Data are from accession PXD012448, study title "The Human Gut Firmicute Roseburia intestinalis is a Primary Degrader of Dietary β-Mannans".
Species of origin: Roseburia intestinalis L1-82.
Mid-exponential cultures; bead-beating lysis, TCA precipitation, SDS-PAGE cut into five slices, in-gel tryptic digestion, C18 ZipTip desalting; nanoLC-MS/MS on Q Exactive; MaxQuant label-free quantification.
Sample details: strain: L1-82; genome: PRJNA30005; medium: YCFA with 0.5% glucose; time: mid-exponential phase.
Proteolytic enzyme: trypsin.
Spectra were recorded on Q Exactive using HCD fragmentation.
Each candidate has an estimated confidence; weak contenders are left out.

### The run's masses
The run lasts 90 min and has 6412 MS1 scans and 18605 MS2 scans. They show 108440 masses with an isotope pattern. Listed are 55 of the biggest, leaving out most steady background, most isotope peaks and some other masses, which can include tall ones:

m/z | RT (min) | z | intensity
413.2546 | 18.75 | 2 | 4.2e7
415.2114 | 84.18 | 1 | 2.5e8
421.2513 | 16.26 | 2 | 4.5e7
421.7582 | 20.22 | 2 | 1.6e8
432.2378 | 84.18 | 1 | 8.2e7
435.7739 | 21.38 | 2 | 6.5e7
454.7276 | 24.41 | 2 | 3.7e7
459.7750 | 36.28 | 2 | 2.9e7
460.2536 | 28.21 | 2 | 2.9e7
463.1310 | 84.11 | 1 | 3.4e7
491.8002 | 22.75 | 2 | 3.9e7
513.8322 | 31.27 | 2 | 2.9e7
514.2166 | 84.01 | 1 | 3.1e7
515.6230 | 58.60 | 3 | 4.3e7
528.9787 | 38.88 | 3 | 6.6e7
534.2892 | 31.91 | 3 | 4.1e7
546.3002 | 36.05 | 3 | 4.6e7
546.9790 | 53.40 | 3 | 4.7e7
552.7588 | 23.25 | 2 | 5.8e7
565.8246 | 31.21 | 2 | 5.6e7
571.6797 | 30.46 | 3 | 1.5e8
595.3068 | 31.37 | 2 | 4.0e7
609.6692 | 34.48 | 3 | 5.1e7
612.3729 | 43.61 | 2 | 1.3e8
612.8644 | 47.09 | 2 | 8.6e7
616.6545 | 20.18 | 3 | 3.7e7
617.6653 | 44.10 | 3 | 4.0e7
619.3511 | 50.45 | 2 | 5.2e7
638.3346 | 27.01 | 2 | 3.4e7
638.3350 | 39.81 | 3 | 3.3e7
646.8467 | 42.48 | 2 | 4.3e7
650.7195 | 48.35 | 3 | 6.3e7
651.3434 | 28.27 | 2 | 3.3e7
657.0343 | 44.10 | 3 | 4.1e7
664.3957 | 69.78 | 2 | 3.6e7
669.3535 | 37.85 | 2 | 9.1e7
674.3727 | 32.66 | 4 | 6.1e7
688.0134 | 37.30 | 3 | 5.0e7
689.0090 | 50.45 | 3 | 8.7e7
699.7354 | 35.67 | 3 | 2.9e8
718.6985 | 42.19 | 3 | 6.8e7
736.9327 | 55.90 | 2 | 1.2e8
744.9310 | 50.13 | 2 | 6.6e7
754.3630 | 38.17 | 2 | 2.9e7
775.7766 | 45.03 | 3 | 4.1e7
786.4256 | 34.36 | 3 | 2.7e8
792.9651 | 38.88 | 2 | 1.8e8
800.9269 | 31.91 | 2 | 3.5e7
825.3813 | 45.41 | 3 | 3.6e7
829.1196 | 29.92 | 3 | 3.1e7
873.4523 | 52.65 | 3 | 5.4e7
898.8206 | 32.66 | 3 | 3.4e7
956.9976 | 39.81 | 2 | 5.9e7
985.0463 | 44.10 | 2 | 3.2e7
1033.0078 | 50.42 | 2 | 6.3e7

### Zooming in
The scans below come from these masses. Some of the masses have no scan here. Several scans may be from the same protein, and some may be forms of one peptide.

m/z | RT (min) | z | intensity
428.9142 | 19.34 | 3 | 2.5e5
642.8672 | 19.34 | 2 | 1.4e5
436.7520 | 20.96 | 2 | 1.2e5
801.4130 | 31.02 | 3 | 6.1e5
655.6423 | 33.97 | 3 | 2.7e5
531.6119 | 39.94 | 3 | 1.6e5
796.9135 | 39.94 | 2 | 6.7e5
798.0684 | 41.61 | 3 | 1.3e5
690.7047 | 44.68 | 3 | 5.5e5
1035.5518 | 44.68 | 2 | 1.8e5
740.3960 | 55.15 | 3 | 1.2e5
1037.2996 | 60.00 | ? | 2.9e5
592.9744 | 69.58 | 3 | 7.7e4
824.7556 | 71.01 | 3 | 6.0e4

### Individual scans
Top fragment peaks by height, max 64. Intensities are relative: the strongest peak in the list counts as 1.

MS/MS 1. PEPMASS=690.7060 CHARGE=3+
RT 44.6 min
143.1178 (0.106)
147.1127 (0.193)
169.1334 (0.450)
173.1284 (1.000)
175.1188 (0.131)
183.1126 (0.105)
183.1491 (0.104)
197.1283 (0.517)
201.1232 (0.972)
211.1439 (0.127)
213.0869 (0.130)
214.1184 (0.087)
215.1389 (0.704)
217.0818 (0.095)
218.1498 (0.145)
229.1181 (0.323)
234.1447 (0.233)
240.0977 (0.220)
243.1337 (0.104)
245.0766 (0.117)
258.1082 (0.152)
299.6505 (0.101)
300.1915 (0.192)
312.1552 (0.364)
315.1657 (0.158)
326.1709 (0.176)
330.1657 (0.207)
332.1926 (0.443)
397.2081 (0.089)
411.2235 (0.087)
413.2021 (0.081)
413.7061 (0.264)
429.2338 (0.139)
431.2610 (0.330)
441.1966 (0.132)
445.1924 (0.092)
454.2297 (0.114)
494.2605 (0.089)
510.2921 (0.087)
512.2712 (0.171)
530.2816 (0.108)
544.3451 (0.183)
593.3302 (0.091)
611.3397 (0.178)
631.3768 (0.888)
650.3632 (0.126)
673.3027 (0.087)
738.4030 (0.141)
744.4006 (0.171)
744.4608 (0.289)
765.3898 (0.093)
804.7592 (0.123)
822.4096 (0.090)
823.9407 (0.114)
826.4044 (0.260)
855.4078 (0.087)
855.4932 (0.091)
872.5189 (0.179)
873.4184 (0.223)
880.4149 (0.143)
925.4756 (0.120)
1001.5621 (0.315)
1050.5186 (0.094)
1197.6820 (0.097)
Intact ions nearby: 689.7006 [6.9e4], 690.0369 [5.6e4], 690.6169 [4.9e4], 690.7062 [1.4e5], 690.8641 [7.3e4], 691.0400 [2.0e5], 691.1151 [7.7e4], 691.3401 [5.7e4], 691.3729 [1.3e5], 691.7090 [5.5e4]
Peak identities:
173.1284 → a2
201.1232 → b2
631.3768 → y6
197.1283 → int(PV)
169.1334 → int(PV-CO)
332.1926 → y3
312.1552 → int(DPV)
431.2610 → y4
229.1181 → int(VE)
1001.5621 → y9
744.4608 → y7
873.4184 → b8
240.0977 → int(EQ-H2O)
330.1657 → int(VET)
147.1127 → y1
300.1915 → b3
544.3451 → y5
872.5189 → y8
611.3397 → b6-H2O
326.1709 → int(PVE)
512.2712 → b5-H2O
315.1657 → y3-NH3
258.1082 → int(EQ)
218.1498 → y2
429.2338 → b4
441.1966 → int(VEDP)
213.0869 → int(DP)
245.0766 → int(ED)
454.2297 → int(PVEQ)
530.2816 → b5
183.1126 → b2-H2O
1197.6820 → y11
217.0818 → int(ED-CO)
445.1924 → int(TVED)
855.4932 → y8-NH3
855.4078 → b8-H2O
214.1184 → int(VN)
411.2235 → b4-H2O
Candidate sequences:
#1 TVVETVEDPVEQISLVNAK	0.99
Protein: Transcription termination/antitermination protein NusA (nusA, C7GDL0)

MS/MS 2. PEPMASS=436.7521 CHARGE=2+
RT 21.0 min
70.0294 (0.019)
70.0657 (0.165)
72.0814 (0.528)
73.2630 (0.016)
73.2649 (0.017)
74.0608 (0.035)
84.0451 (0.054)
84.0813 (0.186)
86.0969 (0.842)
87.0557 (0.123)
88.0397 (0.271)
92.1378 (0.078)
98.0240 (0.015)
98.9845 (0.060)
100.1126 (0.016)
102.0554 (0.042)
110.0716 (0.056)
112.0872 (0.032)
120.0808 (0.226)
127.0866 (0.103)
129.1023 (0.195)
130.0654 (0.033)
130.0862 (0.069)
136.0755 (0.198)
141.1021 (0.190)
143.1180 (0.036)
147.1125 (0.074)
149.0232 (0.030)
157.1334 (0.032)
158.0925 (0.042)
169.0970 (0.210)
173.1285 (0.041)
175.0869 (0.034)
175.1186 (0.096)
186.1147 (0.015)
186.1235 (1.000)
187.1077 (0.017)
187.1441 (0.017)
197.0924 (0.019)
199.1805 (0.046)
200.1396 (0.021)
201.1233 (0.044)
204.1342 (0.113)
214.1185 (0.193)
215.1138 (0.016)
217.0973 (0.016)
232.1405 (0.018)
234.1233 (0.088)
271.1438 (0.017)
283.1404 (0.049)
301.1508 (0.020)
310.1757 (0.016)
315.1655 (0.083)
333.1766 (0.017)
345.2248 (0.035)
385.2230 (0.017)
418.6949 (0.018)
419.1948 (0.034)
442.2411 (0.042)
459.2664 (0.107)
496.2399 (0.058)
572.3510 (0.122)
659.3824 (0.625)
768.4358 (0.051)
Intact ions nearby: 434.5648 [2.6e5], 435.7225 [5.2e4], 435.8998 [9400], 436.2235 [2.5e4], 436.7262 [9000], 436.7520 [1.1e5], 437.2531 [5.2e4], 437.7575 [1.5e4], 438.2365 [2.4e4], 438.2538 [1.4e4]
Peak identities:
186.1235 → a2
86.0969 → imm. L/I
659.3824 → y6
72.0814 → imm. V
169.0970 → int(VS-H2O)
214.1185 → b2
87.0557 → a1
572.3510 → y5
459.2664 → y4
175.1186 → y1
315.1655 → int(SIN)
283.1404 → b3-H2O
201.1233 → int(SI)
158.0925 → y1-NH3
442.2411 → y4-NH3
173.1285 → int(SI-CO)
345.2248 → y3
112.0872 → imm. R-NH3
301.1508 → b3
197.0924 → b2-NH3
232.1405 → y2
187.1077 → int(VS)
215.1138 → y2-NH3
Candidate sequences:
#1 NVSINLGR	0.99
Protein: Transcription termination/antitermination protein NusA (nusA, C7GDL0)

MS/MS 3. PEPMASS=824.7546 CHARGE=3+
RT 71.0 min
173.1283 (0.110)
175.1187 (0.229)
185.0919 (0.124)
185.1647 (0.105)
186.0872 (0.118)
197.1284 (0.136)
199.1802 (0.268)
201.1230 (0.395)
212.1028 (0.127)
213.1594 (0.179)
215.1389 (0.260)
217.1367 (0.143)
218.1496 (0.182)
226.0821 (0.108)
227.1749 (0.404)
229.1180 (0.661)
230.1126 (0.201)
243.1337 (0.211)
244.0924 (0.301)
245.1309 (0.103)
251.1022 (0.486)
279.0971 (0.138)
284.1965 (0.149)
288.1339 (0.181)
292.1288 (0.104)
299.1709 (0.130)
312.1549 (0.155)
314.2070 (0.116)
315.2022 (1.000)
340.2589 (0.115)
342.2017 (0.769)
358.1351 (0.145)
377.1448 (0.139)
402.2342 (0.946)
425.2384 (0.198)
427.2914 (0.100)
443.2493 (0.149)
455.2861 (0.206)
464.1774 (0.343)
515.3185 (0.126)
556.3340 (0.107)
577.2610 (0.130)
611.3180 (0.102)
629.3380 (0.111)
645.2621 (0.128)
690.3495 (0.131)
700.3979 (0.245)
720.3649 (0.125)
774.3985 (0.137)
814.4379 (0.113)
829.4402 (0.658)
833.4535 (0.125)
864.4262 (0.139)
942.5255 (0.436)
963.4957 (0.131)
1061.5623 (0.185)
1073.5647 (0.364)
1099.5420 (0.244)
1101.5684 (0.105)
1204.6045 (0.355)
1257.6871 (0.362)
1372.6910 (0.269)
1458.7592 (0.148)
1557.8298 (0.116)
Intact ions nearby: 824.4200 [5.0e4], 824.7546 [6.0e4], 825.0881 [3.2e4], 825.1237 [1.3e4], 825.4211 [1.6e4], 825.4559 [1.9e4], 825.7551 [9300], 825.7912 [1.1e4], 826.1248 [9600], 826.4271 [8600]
Peak identities:
315.2022 → y3
402.2342 → y4
342.2017 → b3
229.1180 → b2
829.4402 → y8
942.5255 → y9
227.1749 → int(II)
201.1230 → a2
1073.5647 → y10
1204.6045 → y11
244.0924 → int(NE)
1372.6910 → y13
199.1802 → int(II-CO)
215.1389 → int(IT)
700.3979 → y7
1099.5420 → b9
243.1337 → int(IE)
455.2861 → b4
218.1496 → y2
288.1339 → int(TW)
443.2493 → int(DIIT)
358.1351 → int(NEN)
217.1367 → int(MI-CO)
197.1284 → int(IT-H2O)
299.1709 → int(NAL)
212.1028 → int(NP)
515.3185 → y5
185.0919 → int(SP)
186.0872 → int(NA)
314.2070 → a3
226.0821 → int(NE-H2O)
556.3340 → b5
245.1309 → int(MI)
427.2914 → a4
Candidate sequences:
#1 IDIITWNENPAMMIENALSPAK at M+1	0.99
Protein: Transcription termination/antitermination protein NusA (nusA, C7GDL0)

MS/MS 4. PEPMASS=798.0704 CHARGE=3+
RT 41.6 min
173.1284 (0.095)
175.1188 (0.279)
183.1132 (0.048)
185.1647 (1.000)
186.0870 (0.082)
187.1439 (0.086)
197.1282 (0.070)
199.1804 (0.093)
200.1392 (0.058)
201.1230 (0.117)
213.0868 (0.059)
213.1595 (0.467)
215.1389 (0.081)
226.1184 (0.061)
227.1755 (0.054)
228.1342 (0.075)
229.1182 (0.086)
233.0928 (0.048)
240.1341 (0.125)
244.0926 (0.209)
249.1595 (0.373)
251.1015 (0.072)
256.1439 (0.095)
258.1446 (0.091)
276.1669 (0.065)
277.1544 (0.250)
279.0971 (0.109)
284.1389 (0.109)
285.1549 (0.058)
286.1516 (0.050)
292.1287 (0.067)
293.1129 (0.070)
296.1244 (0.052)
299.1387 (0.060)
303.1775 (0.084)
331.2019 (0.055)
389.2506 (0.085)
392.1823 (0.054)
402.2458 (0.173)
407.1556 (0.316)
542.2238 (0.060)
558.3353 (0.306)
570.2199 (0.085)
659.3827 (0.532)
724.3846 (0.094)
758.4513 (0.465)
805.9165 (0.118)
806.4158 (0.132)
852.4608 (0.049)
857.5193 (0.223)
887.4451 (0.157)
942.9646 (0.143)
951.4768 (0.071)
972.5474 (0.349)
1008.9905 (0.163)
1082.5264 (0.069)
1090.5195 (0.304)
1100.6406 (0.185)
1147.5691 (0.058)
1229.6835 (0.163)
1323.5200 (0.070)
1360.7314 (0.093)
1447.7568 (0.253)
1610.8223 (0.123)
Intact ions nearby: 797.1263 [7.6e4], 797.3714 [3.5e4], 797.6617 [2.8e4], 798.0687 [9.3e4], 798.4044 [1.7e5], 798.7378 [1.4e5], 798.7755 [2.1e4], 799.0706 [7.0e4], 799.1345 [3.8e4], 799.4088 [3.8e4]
Peak identities:
185.1647 → a2
659.3827 → y6
213.1595 → b2
758.4513 → y7
249.1595 → int(LY-CO)
972.5474 → y9
407.1556 → int(YDQ)
558.3353 → y5
1090.5195 → y18^2
175.1188 → y1
1447.7568 → y13
277.1544 → int(LY)
857.5193 → y8
244.0926 → int(DQ)
1100.6406 → y10
402.2458 → y3
1229.6835 → y11
1008.9905 → y17^2
887.4451 → y15^2
942.9646 → y16-NH3^2
806.4158 → y14^2 iso1
240.1341 → int(EK-H2O)
1610.8223 → y14
805.9165 → y14^2
201.1230 → int(VT)
279.0971 → int(YD)
173.1284 → int(VT-CO)
724.3846 → y13^2
1360.7314 → y12
258.1446 → int(EK)
570.2199 → int(YDQY)
303.1775 → y2
228.1342 → int(VQ)
251.1015 → int(YS)
951.4768 → y16^2
292.1287 → int(QY)
542.2238 → int(QYYS)
200.1392 → int(VQ-CO)
392.1823 → int(LYD)
286.1516 → y2-NH3
183.1132 → int(VT-H2O)
233.0928 → int(YS-H2O)
Candidate sequences:
#1 VLYDQYYSMEKDVVTGVVQR	0.99
Protein: Transcription termination/antitermination protein NusA (nusA, C7GDL0)

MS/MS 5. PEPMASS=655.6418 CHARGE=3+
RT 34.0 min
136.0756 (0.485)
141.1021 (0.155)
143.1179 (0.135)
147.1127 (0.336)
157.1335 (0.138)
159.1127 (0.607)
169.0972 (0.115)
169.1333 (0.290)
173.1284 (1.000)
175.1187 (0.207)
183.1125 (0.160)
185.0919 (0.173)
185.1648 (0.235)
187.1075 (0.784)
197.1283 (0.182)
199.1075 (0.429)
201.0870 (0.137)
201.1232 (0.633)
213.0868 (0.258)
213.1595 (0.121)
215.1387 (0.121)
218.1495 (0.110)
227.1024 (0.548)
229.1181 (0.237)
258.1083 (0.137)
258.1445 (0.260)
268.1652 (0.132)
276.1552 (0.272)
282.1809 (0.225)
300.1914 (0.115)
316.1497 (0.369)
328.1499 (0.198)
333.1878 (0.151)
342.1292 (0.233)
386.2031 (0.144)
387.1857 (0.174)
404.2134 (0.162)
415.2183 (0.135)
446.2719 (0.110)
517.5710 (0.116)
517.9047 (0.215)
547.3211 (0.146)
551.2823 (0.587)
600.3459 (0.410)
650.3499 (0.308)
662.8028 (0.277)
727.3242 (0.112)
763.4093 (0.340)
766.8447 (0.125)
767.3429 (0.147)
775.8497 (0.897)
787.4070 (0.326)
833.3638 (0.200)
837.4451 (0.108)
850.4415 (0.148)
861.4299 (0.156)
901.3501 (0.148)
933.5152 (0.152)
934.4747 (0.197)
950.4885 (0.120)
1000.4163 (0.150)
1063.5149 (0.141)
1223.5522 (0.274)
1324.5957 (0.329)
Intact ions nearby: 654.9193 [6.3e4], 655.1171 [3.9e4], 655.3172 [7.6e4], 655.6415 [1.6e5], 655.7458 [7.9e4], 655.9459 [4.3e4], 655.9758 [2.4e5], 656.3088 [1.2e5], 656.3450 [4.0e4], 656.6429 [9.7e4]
Peak identities:
173.1284 → int(SI-CO)
775.8497 → y12^2
187.1075 → b2
201.1232 → int(SI)
159.1127 → a2
551.2823 → y4
227.1024 → int(PE)
199.1075 → int(PE-CO)
316.1497 → int(SID)
147.1127 → y1
1324.5957 → y10
787.4070 → y6
650.3499 → y5
662.8028 → y10^2
1223.5522 → y9
276.1552 → y2
258.1445 → y2-H2O
213.0868 → int(DP)
229.1181 → int(ID)
342.1292 → int(DPE)
282.1809 → b3-H2O
833.3638 → y13^2
328.1499 → int(PET)
934.4747 → y7
387.1857 → y3-NH3
185.0919 → int(DP-CO)
404.2134 → y3
183.1125 → int(SI-H2O)
767.3429 → y12-NH3^2
386.2031 → y3-H2O
1063.5149 → y8
258.1083 → int(QE)
415.2183 → b4
766.8447 → y12-H2O^2
169.0972 → b2-H2O
300.1914 → b3
727.3242 → y11^2
Candidate sequences:
#1 VSIDPETC[+57.0215]EFHVFQEK	0.99
Protein: Transcription termination/antitermination protein NusA (nusA, C7GDL0)

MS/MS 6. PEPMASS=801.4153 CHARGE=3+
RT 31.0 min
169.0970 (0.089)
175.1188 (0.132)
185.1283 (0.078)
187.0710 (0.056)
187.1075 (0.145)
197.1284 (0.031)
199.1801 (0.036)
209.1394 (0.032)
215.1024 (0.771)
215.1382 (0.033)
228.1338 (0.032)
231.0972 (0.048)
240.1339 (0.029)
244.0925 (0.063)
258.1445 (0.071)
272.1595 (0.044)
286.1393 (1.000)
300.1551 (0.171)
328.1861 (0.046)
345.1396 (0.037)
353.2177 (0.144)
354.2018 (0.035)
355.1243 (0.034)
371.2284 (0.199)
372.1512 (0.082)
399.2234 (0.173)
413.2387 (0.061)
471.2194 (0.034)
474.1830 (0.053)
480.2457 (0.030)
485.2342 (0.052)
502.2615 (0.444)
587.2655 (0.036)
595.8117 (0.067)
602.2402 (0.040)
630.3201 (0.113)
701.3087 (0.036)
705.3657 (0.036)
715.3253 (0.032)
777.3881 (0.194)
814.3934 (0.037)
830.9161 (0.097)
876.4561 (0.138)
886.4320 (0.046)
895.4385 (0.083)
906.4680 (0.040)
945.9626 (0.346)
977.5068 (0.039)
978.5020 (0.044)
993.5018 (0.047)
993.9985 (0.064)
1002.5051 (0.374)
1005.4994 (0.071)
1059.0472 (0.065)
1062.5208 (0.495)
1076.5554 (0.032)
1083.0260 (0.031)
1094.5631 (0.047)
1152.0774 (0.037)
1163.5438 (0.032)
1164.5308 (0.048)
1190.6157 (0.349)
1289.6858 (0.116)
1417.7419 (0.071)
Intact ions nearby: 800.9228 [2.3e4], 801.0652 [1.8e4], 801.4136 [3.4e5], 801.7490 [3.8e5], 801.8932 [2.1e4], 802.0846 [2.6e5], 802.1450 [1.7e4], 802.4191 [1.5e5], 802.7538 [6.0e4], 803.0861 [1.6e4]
Peak identities:
286.1393 → b3
215.1024 → b2
1062.5208 → y9
502.2615 → y4
1002.5051 → y17^2
1190.6157 → y10
945.9626 → y16^2
371.2284 → a4
777.3881 → y6
399.2234 → b4
300.1551 → int(DAI)
187.1075 → a2
876.4561 → y7
175.1188 → y1
1289.6858 → y11
630.3201 → y5
830.9161 → y14^2
895.4385 → y15^2
372.1512 → int(NEQ)
185.1283 → int(AI)
1005.4994 → y8
1417.7419 → y12
258.1445 → a3
595.8117 → y10^2
1059.0472 → y18^2
993.9985 → y17-NH3^2
244.0925 → int(EN)
413.2387 → int(DAIL)
187.0710 → int(DA)
474.1830 → int(TENE)
485.2342 → y4-NH3
231.0972 → int(TE)
993.5018 → y17-H2O^2
1094.5631 → y19^2
886.4320 → y15-H2O^2
1152.0774 → y20^2
345.1396 → int(TEN)
471.2194 → int(NEQV)
215.1382 → int(LT)
228.1338 → int(QV)
197.1284 → int(LT-H2O)
Candidate sequences:
#1 VDAILTENEQVKGEVFQPTER	0.99
Protein: Transcription termination/antitermination protein NusA (nusA, C7GDL0)

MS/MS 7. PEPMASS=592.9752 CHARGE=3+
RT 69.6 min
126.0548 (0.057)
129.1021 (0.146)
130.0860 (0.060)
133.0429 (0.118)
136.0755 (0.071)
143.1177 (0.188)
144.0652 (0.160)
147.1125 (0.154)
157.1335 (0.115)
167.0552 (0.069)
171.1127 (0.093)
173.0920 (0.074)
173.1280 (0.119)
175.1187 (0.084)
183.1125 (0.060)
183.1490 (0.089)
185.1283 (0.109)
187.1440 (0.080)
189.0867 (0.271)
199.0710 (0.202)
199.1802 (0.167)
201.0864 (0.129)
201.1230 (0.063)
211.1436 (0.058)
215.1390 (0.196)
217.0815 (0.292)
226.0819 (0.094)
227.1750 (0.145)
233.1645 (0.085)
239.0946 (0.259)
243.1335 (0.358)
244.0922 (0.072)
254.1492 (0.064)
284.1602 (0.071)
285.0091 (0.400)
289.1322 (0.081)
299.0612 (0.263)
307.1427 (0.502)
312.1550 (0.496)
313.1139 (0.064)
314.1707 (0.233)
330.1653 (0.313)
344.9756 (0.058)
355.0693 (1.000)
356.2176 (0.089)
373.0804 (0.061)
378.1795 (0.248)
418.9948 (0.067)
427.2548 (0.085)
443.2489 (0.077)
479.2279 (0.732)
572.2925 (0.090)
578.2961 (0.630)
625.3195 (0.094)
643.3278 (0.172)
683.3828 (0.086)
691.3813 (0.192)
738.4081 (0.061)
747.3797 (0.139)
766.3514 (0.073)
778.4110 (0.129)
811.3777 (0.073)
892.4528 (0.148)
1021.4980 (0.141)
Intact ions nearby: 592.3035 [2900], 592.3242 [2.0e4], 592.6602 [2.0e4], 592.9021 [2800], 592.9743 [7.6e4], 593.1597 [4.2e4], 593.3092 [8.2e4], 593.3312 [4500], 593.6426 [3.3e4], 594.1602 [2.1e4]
Peak identities:
479.2279 → y4
578.2961 → y5
307.1427 → y2
312.1550 → b3-H2O
243.1335 → int(LE)
330.1653 → b3
217.0815 → b2
189.0867 → a2
378.1795 → y3
314.1707 → int(LEA)
199.0710 → b2-H2O
215.1390 → int(TL)
691.3813 → y6
643.3278 → b6
199.1802 → int(LL-CO)
147.1125 → y1
892.4528 → y8
129.1021 → y1-H2O
227.1750 → int(LL)
1021.4980 → y9
201.0864 → int(EA)
778.4110 → y7
173.1280 → int(SL-CO)
133.0429 → imm. C(cam)
157.1335 → int(AI-CO)
185.1283 → int(AI)
226.0819 → int(EN-H2O)
625.3195 → b6-H2O
572.2925 → b5
356.2176 → int(LLE)
427.2548 → int(LLEA)
289.1322 → y2-H2O
187.1440 → int(TL-CO)
443.2489 → b4
173.0920 → int(TA)
244.0922 → int(EN)
201.1230 → int(SL)
738.4081 → b7-H2O
130.0860 → y1-NH3
183.1125 → int(SL-H2O)
Candidate sequences:
#1 DTLLEAIENSLVTAC[+57.0215]K	0.99
Protein: Transcription termination/antitermination protein NusA (nusA, C7GDL0)

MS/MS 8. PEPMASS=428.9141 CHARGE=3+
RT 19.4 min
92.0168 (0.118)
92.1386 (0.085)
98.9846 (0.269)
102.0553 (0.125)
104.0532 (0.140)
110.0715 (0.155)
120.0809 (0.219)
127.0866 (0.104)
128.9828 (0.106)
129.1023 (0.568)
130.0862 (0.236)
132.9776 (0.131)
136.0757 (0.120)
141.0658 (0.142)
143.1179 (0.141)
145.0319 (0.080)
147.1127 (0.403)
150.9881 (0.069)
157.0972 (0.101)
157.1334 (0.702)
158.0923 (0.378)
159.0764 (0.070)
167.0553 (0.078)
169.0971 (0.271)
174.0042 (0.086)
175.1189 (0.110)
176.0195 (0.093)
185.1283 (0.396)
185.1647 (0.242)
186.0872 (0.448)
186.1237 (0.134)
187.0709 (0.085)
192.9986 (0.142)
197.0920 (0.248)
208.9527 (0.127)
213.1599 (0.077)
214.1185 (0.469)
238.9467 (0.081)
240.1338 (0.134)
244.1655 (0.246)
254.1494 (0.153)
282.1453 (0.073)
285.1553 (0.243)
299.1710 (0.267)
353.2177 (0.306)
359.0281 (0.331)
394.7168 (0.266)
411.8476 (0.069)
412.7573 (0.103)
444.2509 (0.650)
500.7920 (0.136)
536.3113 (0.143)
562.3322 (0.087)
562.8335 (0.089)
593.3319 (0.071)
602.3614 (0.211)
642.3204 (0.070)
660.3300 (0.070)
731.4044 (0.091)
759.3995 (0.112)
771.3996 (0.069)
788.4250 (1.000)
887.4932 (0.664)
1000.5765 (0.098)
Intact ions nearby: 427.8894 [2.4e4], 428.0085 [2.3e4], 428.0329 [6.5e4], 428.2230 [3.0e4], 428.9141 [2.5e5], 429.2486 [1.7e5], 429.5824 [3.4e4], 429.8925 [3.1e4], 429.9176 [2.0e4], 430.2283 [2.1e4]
Peak identities:
788.4250 → y7
887.4932 → y8
444.2509 → y8^2
129.1023 → y1-H2O
214.1185 → b2
147.1127 → y1
299.1710 → int(NAI)
394.7168 → y7^2
197.0920 → b2-NH3
285.1553 → b3
130.0862 → y1-NH3
602.3614 → y5
536.3113 → y10^2
500.7920 → y9^2
186.1237 → a2
102.0553 → imm. E
1000.5765 → y9
731.4044 → y6
593.3319 → y11^2
771.3996 → y7-NH3
Candidate sequences:
#1 VNAIVGELRGEK	0.99
Protein: Transcription termination/antitermination protein NusA (nusA, C7GDL0)

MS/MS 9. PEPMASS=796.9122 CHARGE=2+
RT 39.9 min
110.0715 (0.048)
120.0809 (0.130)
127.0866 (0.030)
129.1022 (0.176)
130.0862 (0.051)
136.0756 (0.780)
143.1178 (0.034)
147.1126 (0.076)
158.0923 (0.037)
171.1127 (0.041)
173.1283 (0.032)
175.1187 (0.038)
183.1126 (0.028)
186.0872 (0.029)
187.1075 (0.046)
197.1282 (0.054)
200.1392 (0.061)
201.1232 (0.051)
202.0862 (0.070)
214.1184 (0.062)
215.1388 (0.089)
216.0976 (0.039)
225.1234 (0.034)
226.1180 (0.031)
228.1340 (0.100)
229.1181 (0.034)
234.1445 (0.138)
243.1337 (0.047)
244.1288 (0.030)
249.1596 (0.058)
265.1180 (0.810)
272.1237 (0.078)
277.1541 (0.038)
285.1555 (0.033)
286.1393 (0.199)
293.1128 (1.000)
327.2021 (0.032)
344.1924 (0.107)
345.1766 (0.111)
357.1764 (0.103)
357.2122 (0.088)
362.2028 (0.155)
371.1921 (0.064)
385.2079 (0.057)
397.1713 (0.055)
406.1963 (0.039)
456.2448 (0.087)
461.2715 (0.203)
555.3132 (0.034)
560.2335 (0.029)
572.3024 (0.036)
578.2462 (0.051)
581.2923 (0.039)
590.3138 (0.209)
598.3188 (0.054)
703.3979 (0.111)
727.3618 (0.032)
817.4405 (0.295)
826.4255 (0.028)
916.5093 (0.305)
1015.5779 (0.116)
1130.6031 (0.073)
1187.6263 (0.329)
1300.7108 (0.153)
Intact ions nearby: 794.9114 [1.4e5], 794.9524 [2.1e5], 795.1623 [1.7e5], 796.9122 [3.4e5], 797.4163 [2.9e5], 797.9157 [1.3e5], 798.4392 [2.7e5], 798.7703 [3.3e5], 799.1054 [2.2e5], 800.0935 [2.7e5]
Peak identities:
293.1128 → b2
265.1180 → a2
136.0756 → imm. Y
1187.6263 → y11
916.5093 → y8
817.4405 → y7
590.3138 → y5
461.2715 → y4
286.1393 → int(IGD)
129.1022 → y1-H2O
362.2028 → y3
1300.7108 → y12
234.1445 → y2
1015.5779 → y9
345.1766 → y3-NH3
703.3979 → y6
344.1924 → y3-H2O
357.1764 → int(NIE)
228.1340 → int(NI)
215.1388 → int(EI-CO)
456.2448 → int(VNIE)
272.1237 → int(GDV)
147.1126 → y1
1130.6031 → y10
371.1921 → int(GDVV)
214.1184 → int(VN)
200.1392 → int(NI-CO)
385.2079 → int(IGDV)
130.0862 → y1-NH3
578.2462 → b5
201.1232 → int(EV-CO)
243.1337 → int(EI)
171.1127 → int(IG)
406.1963 → b3
216.0976 → int(QS)
572.3024 → y5-H2O
143.1178 → int(IG-CO)
229.1181 → int(EV)
225.1234 → int(EI-H2O)
327.2021 → int(VNI)
560.2335 → b5-H2O
Candidate sequences:
#1 YEIGDVVNIEVQSK	0.99
Protein: Transcription termination/antitermination protein NusA (nusA, C7GDL0)

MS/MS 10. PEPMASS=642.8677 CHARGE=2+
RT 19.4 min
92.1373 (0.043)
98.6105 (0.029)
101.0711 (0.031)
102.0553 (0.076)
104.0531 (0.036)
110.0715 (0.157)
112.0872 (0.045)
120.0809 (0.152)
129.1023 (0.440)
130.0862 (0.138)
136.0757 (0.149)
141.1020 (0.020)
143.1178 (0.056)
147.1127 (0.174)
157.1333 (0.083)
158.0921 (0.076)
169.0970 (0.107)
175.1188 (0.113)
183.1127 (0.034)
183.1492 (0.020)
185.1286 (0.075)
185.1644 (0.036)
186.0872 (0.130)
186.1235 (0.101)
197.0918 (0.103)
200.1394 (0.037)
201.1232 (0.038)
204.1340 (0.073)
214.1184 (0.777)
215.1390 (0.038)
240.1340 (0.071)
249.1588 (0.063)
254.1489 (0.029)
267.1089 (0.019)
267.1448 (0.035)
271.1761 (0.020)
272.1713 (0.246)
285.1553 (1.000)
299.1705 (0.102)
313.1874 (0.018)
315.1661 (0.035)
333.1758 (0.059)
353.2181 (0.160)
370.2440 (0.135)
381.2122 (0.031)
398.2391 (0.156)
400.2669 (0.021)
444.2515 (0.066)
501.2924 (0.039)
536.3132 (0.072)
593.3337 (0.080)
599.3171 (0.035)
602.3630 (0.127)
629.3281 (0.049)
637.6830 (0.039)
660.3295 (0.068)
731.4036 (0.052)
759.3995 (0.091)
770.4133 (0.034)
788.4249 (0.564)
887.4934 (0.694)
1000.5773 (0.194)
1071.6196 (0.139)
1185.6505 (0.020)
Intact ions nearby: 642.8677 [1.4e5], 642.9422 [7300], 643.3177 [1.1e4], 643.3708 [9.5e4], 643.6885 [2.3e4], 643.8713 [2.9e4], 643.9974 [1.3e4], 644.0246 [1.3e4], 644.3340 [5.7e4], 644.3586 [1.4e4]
The same neutral mass as scan 8, in a different charge state and at about the same time. Shared peaks include that scan's y5, y6, y7, y8, y8^2, y9, y10^2 and y11^2.
Peak identities:
285.1553 → b3
214.1184 → b2
887.4934 → y8
788.4249 → y7
129.1023 → y1-H2O
1000.5773 → y9
147.1127 → y1
398.2391 → b4
1071.6196 → y10
130.0862 → y1-NH3
370.2440 → a4
186.0872 → int(NA)
602.3630 → y5
197.0918 → b2-NH3
299.1705 → int(NAI)
186.1235 → a2
157.1333 → int(AI-CO)
593.3337 → y11^2
102.0553 → imm. E
158.0921 → int(NA-CO)
185.1286 → int(AI)
536.3132 → y10^2
444.2515 → y8^2
333.1758 → y3
731.4036 → y6
112.0872 → imm. R-NH3
315.1661 → y3-H2O
267.1448 → b3-H2O
770.4133 → y7-H2O
381.2122 → b4-NH3
1185.6505 → y11
Candidate sequences:
#1 VNAIVGELRGEK	0.95
Protein: Transcription termination/antitermination protein NusA (nusA, C7GDL0)

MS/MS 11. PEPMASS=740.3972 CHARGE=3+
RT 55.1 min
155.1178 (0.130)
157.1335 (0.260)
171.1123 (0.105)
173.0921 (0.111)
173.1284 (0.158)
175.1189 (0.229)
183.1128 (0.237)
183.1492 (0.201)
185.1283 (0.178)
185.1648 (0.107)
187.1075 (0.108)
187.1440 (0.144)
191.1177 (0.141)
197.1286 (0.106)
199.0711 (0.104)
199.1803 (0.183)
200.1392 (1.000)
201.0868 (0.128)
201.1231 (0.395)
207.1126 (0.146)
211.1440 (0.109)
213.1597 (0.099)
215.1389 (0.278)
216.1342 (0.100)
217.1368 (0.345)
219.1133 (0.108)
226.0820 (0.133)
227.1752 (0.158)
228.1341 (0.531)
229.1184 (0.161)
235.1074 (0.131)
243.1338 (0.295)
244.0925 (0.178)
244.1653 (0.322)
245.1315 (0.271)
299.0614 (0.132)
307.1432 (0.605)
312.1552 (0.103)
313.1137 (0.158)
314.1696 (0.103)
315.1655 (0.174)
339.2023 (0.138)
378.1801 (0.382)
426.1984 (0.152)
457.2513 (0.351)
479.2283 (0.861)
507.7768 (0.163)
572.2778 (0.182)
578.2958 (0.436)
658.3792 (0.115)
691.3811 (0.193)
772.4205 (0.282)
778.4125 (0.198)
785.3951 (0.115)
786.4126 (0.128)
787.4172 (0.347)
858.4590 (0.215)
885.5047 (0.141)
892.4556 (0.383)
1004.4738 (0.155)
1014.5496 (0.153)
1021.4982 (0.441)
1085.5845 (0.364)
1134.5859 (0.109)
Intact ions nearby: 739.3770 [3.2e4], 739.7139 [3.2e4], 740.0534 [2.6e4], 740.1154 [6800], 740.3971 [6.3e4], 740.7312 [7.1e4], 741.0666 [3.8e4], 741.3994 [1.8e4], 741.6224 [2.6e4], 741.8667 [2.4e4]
Relative to scan 7, this peptide measures about 442.27 Da heavier. The peaks in common include that scan's y2, y3, y4, y5, y6, y7, y8 and y9. Shifted by that mass: that scan's b3 to 772.4205 (b7 here), b4 to 885.5047 (b8 here), b5 to 1014.5496 (b9 here), b6 to 1085.5845 (b10 here).
Peak identities:
200.1392 → a2
479.2283 → y4
307.1432 → y2
228.1341 → b2
1021.4982 → y9
578.2958 → y5
201.1231 → int(IS)
892.4556 → y8
378.1801 → y3
1085.5845 → b10
243.1338 → int(LE)
772.4205 → b7
215.1389 → int(TL)
157.1335 → int(AI-CO)
183.1128 → int(IS-H2O)
778.4125 → y7
691.3811 → y6
199.1803 → int(LL-CO)
244.0925 → int(EN)
185.1283 → int(AI)
315.1655 → b3
507.7768 → b9^2
173.1284 → int(IS-CO)
227.1752 → int(LL)
1004.4738 → y9-NH3
1014.5496 → b9
187.1440 → int(TL-CO)
885.5047 → b8
226.0820 → int(EN-H2O)
201.0868 → int(EA)
173.0921 → int(TA)
1134.5859 → y10
185.1648 → int(LV-CO)
197.1286 → int(TL-H2O)
314.1696 → int(LEA)
216.1342 → int(SK)
213.1597 → int(LV)
Candidate sequences:
#1 NISKDTLLEAIENSLVTAC[+57.0215]K	0.99
Protein: Transcription termination/antitermination protein NusA (nusA, C7GDL0)

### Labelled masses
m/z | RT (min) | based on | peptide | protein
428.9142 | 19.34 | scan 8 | VNAIVGELRGEK | nusA
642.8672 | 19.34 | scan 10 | VNAIVGELRGEK | nusA
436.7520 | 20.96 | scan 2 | NVSINLGR | nusA
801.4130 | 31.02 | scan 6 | VDAILTENEQVKGEVFQPTER | nusA
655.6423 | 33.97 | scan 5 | VSIDPETC[+57.0215]EFHVFQEK | nusA
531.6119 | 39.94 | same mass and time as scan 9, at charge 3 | YEIGDVVNIEVQSK | nusA
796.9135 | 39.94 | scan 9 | YEIGDVVNIEVQSK | nusA
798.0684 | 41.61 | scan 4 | VLYDQYYSMEKDVVTGVVQR | nusA
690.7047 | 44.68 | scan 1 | TVVETVEDPVEQISLVNAK | nusA
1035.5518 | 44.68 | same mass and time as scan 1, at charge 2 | TVVETVEDPVEQISLVNAK | nusA
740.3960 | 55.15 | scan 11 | NISKDTLLEAIENSLVTAC[+57.0215]K | nusA
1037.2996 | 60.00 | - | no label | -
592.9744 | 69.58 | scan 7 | DTLLEAIENSLVTAC[+57.0215]K | nusA
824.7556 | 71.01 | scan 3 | IDIITWNENPAMMIENALSPAK at M+1 | nusA

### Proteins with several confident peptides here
- Scans 1, 2, 3, 4, 5, 6, 7, 8, 9, 10 and 11: 10 peptides of Transcription termination/antitermination protein NusA (nusA, C7GDL0). These scans cover residues 36-55, 66-100, 106-119, 144-163, 168-196 and 277-310 of its 425 residues.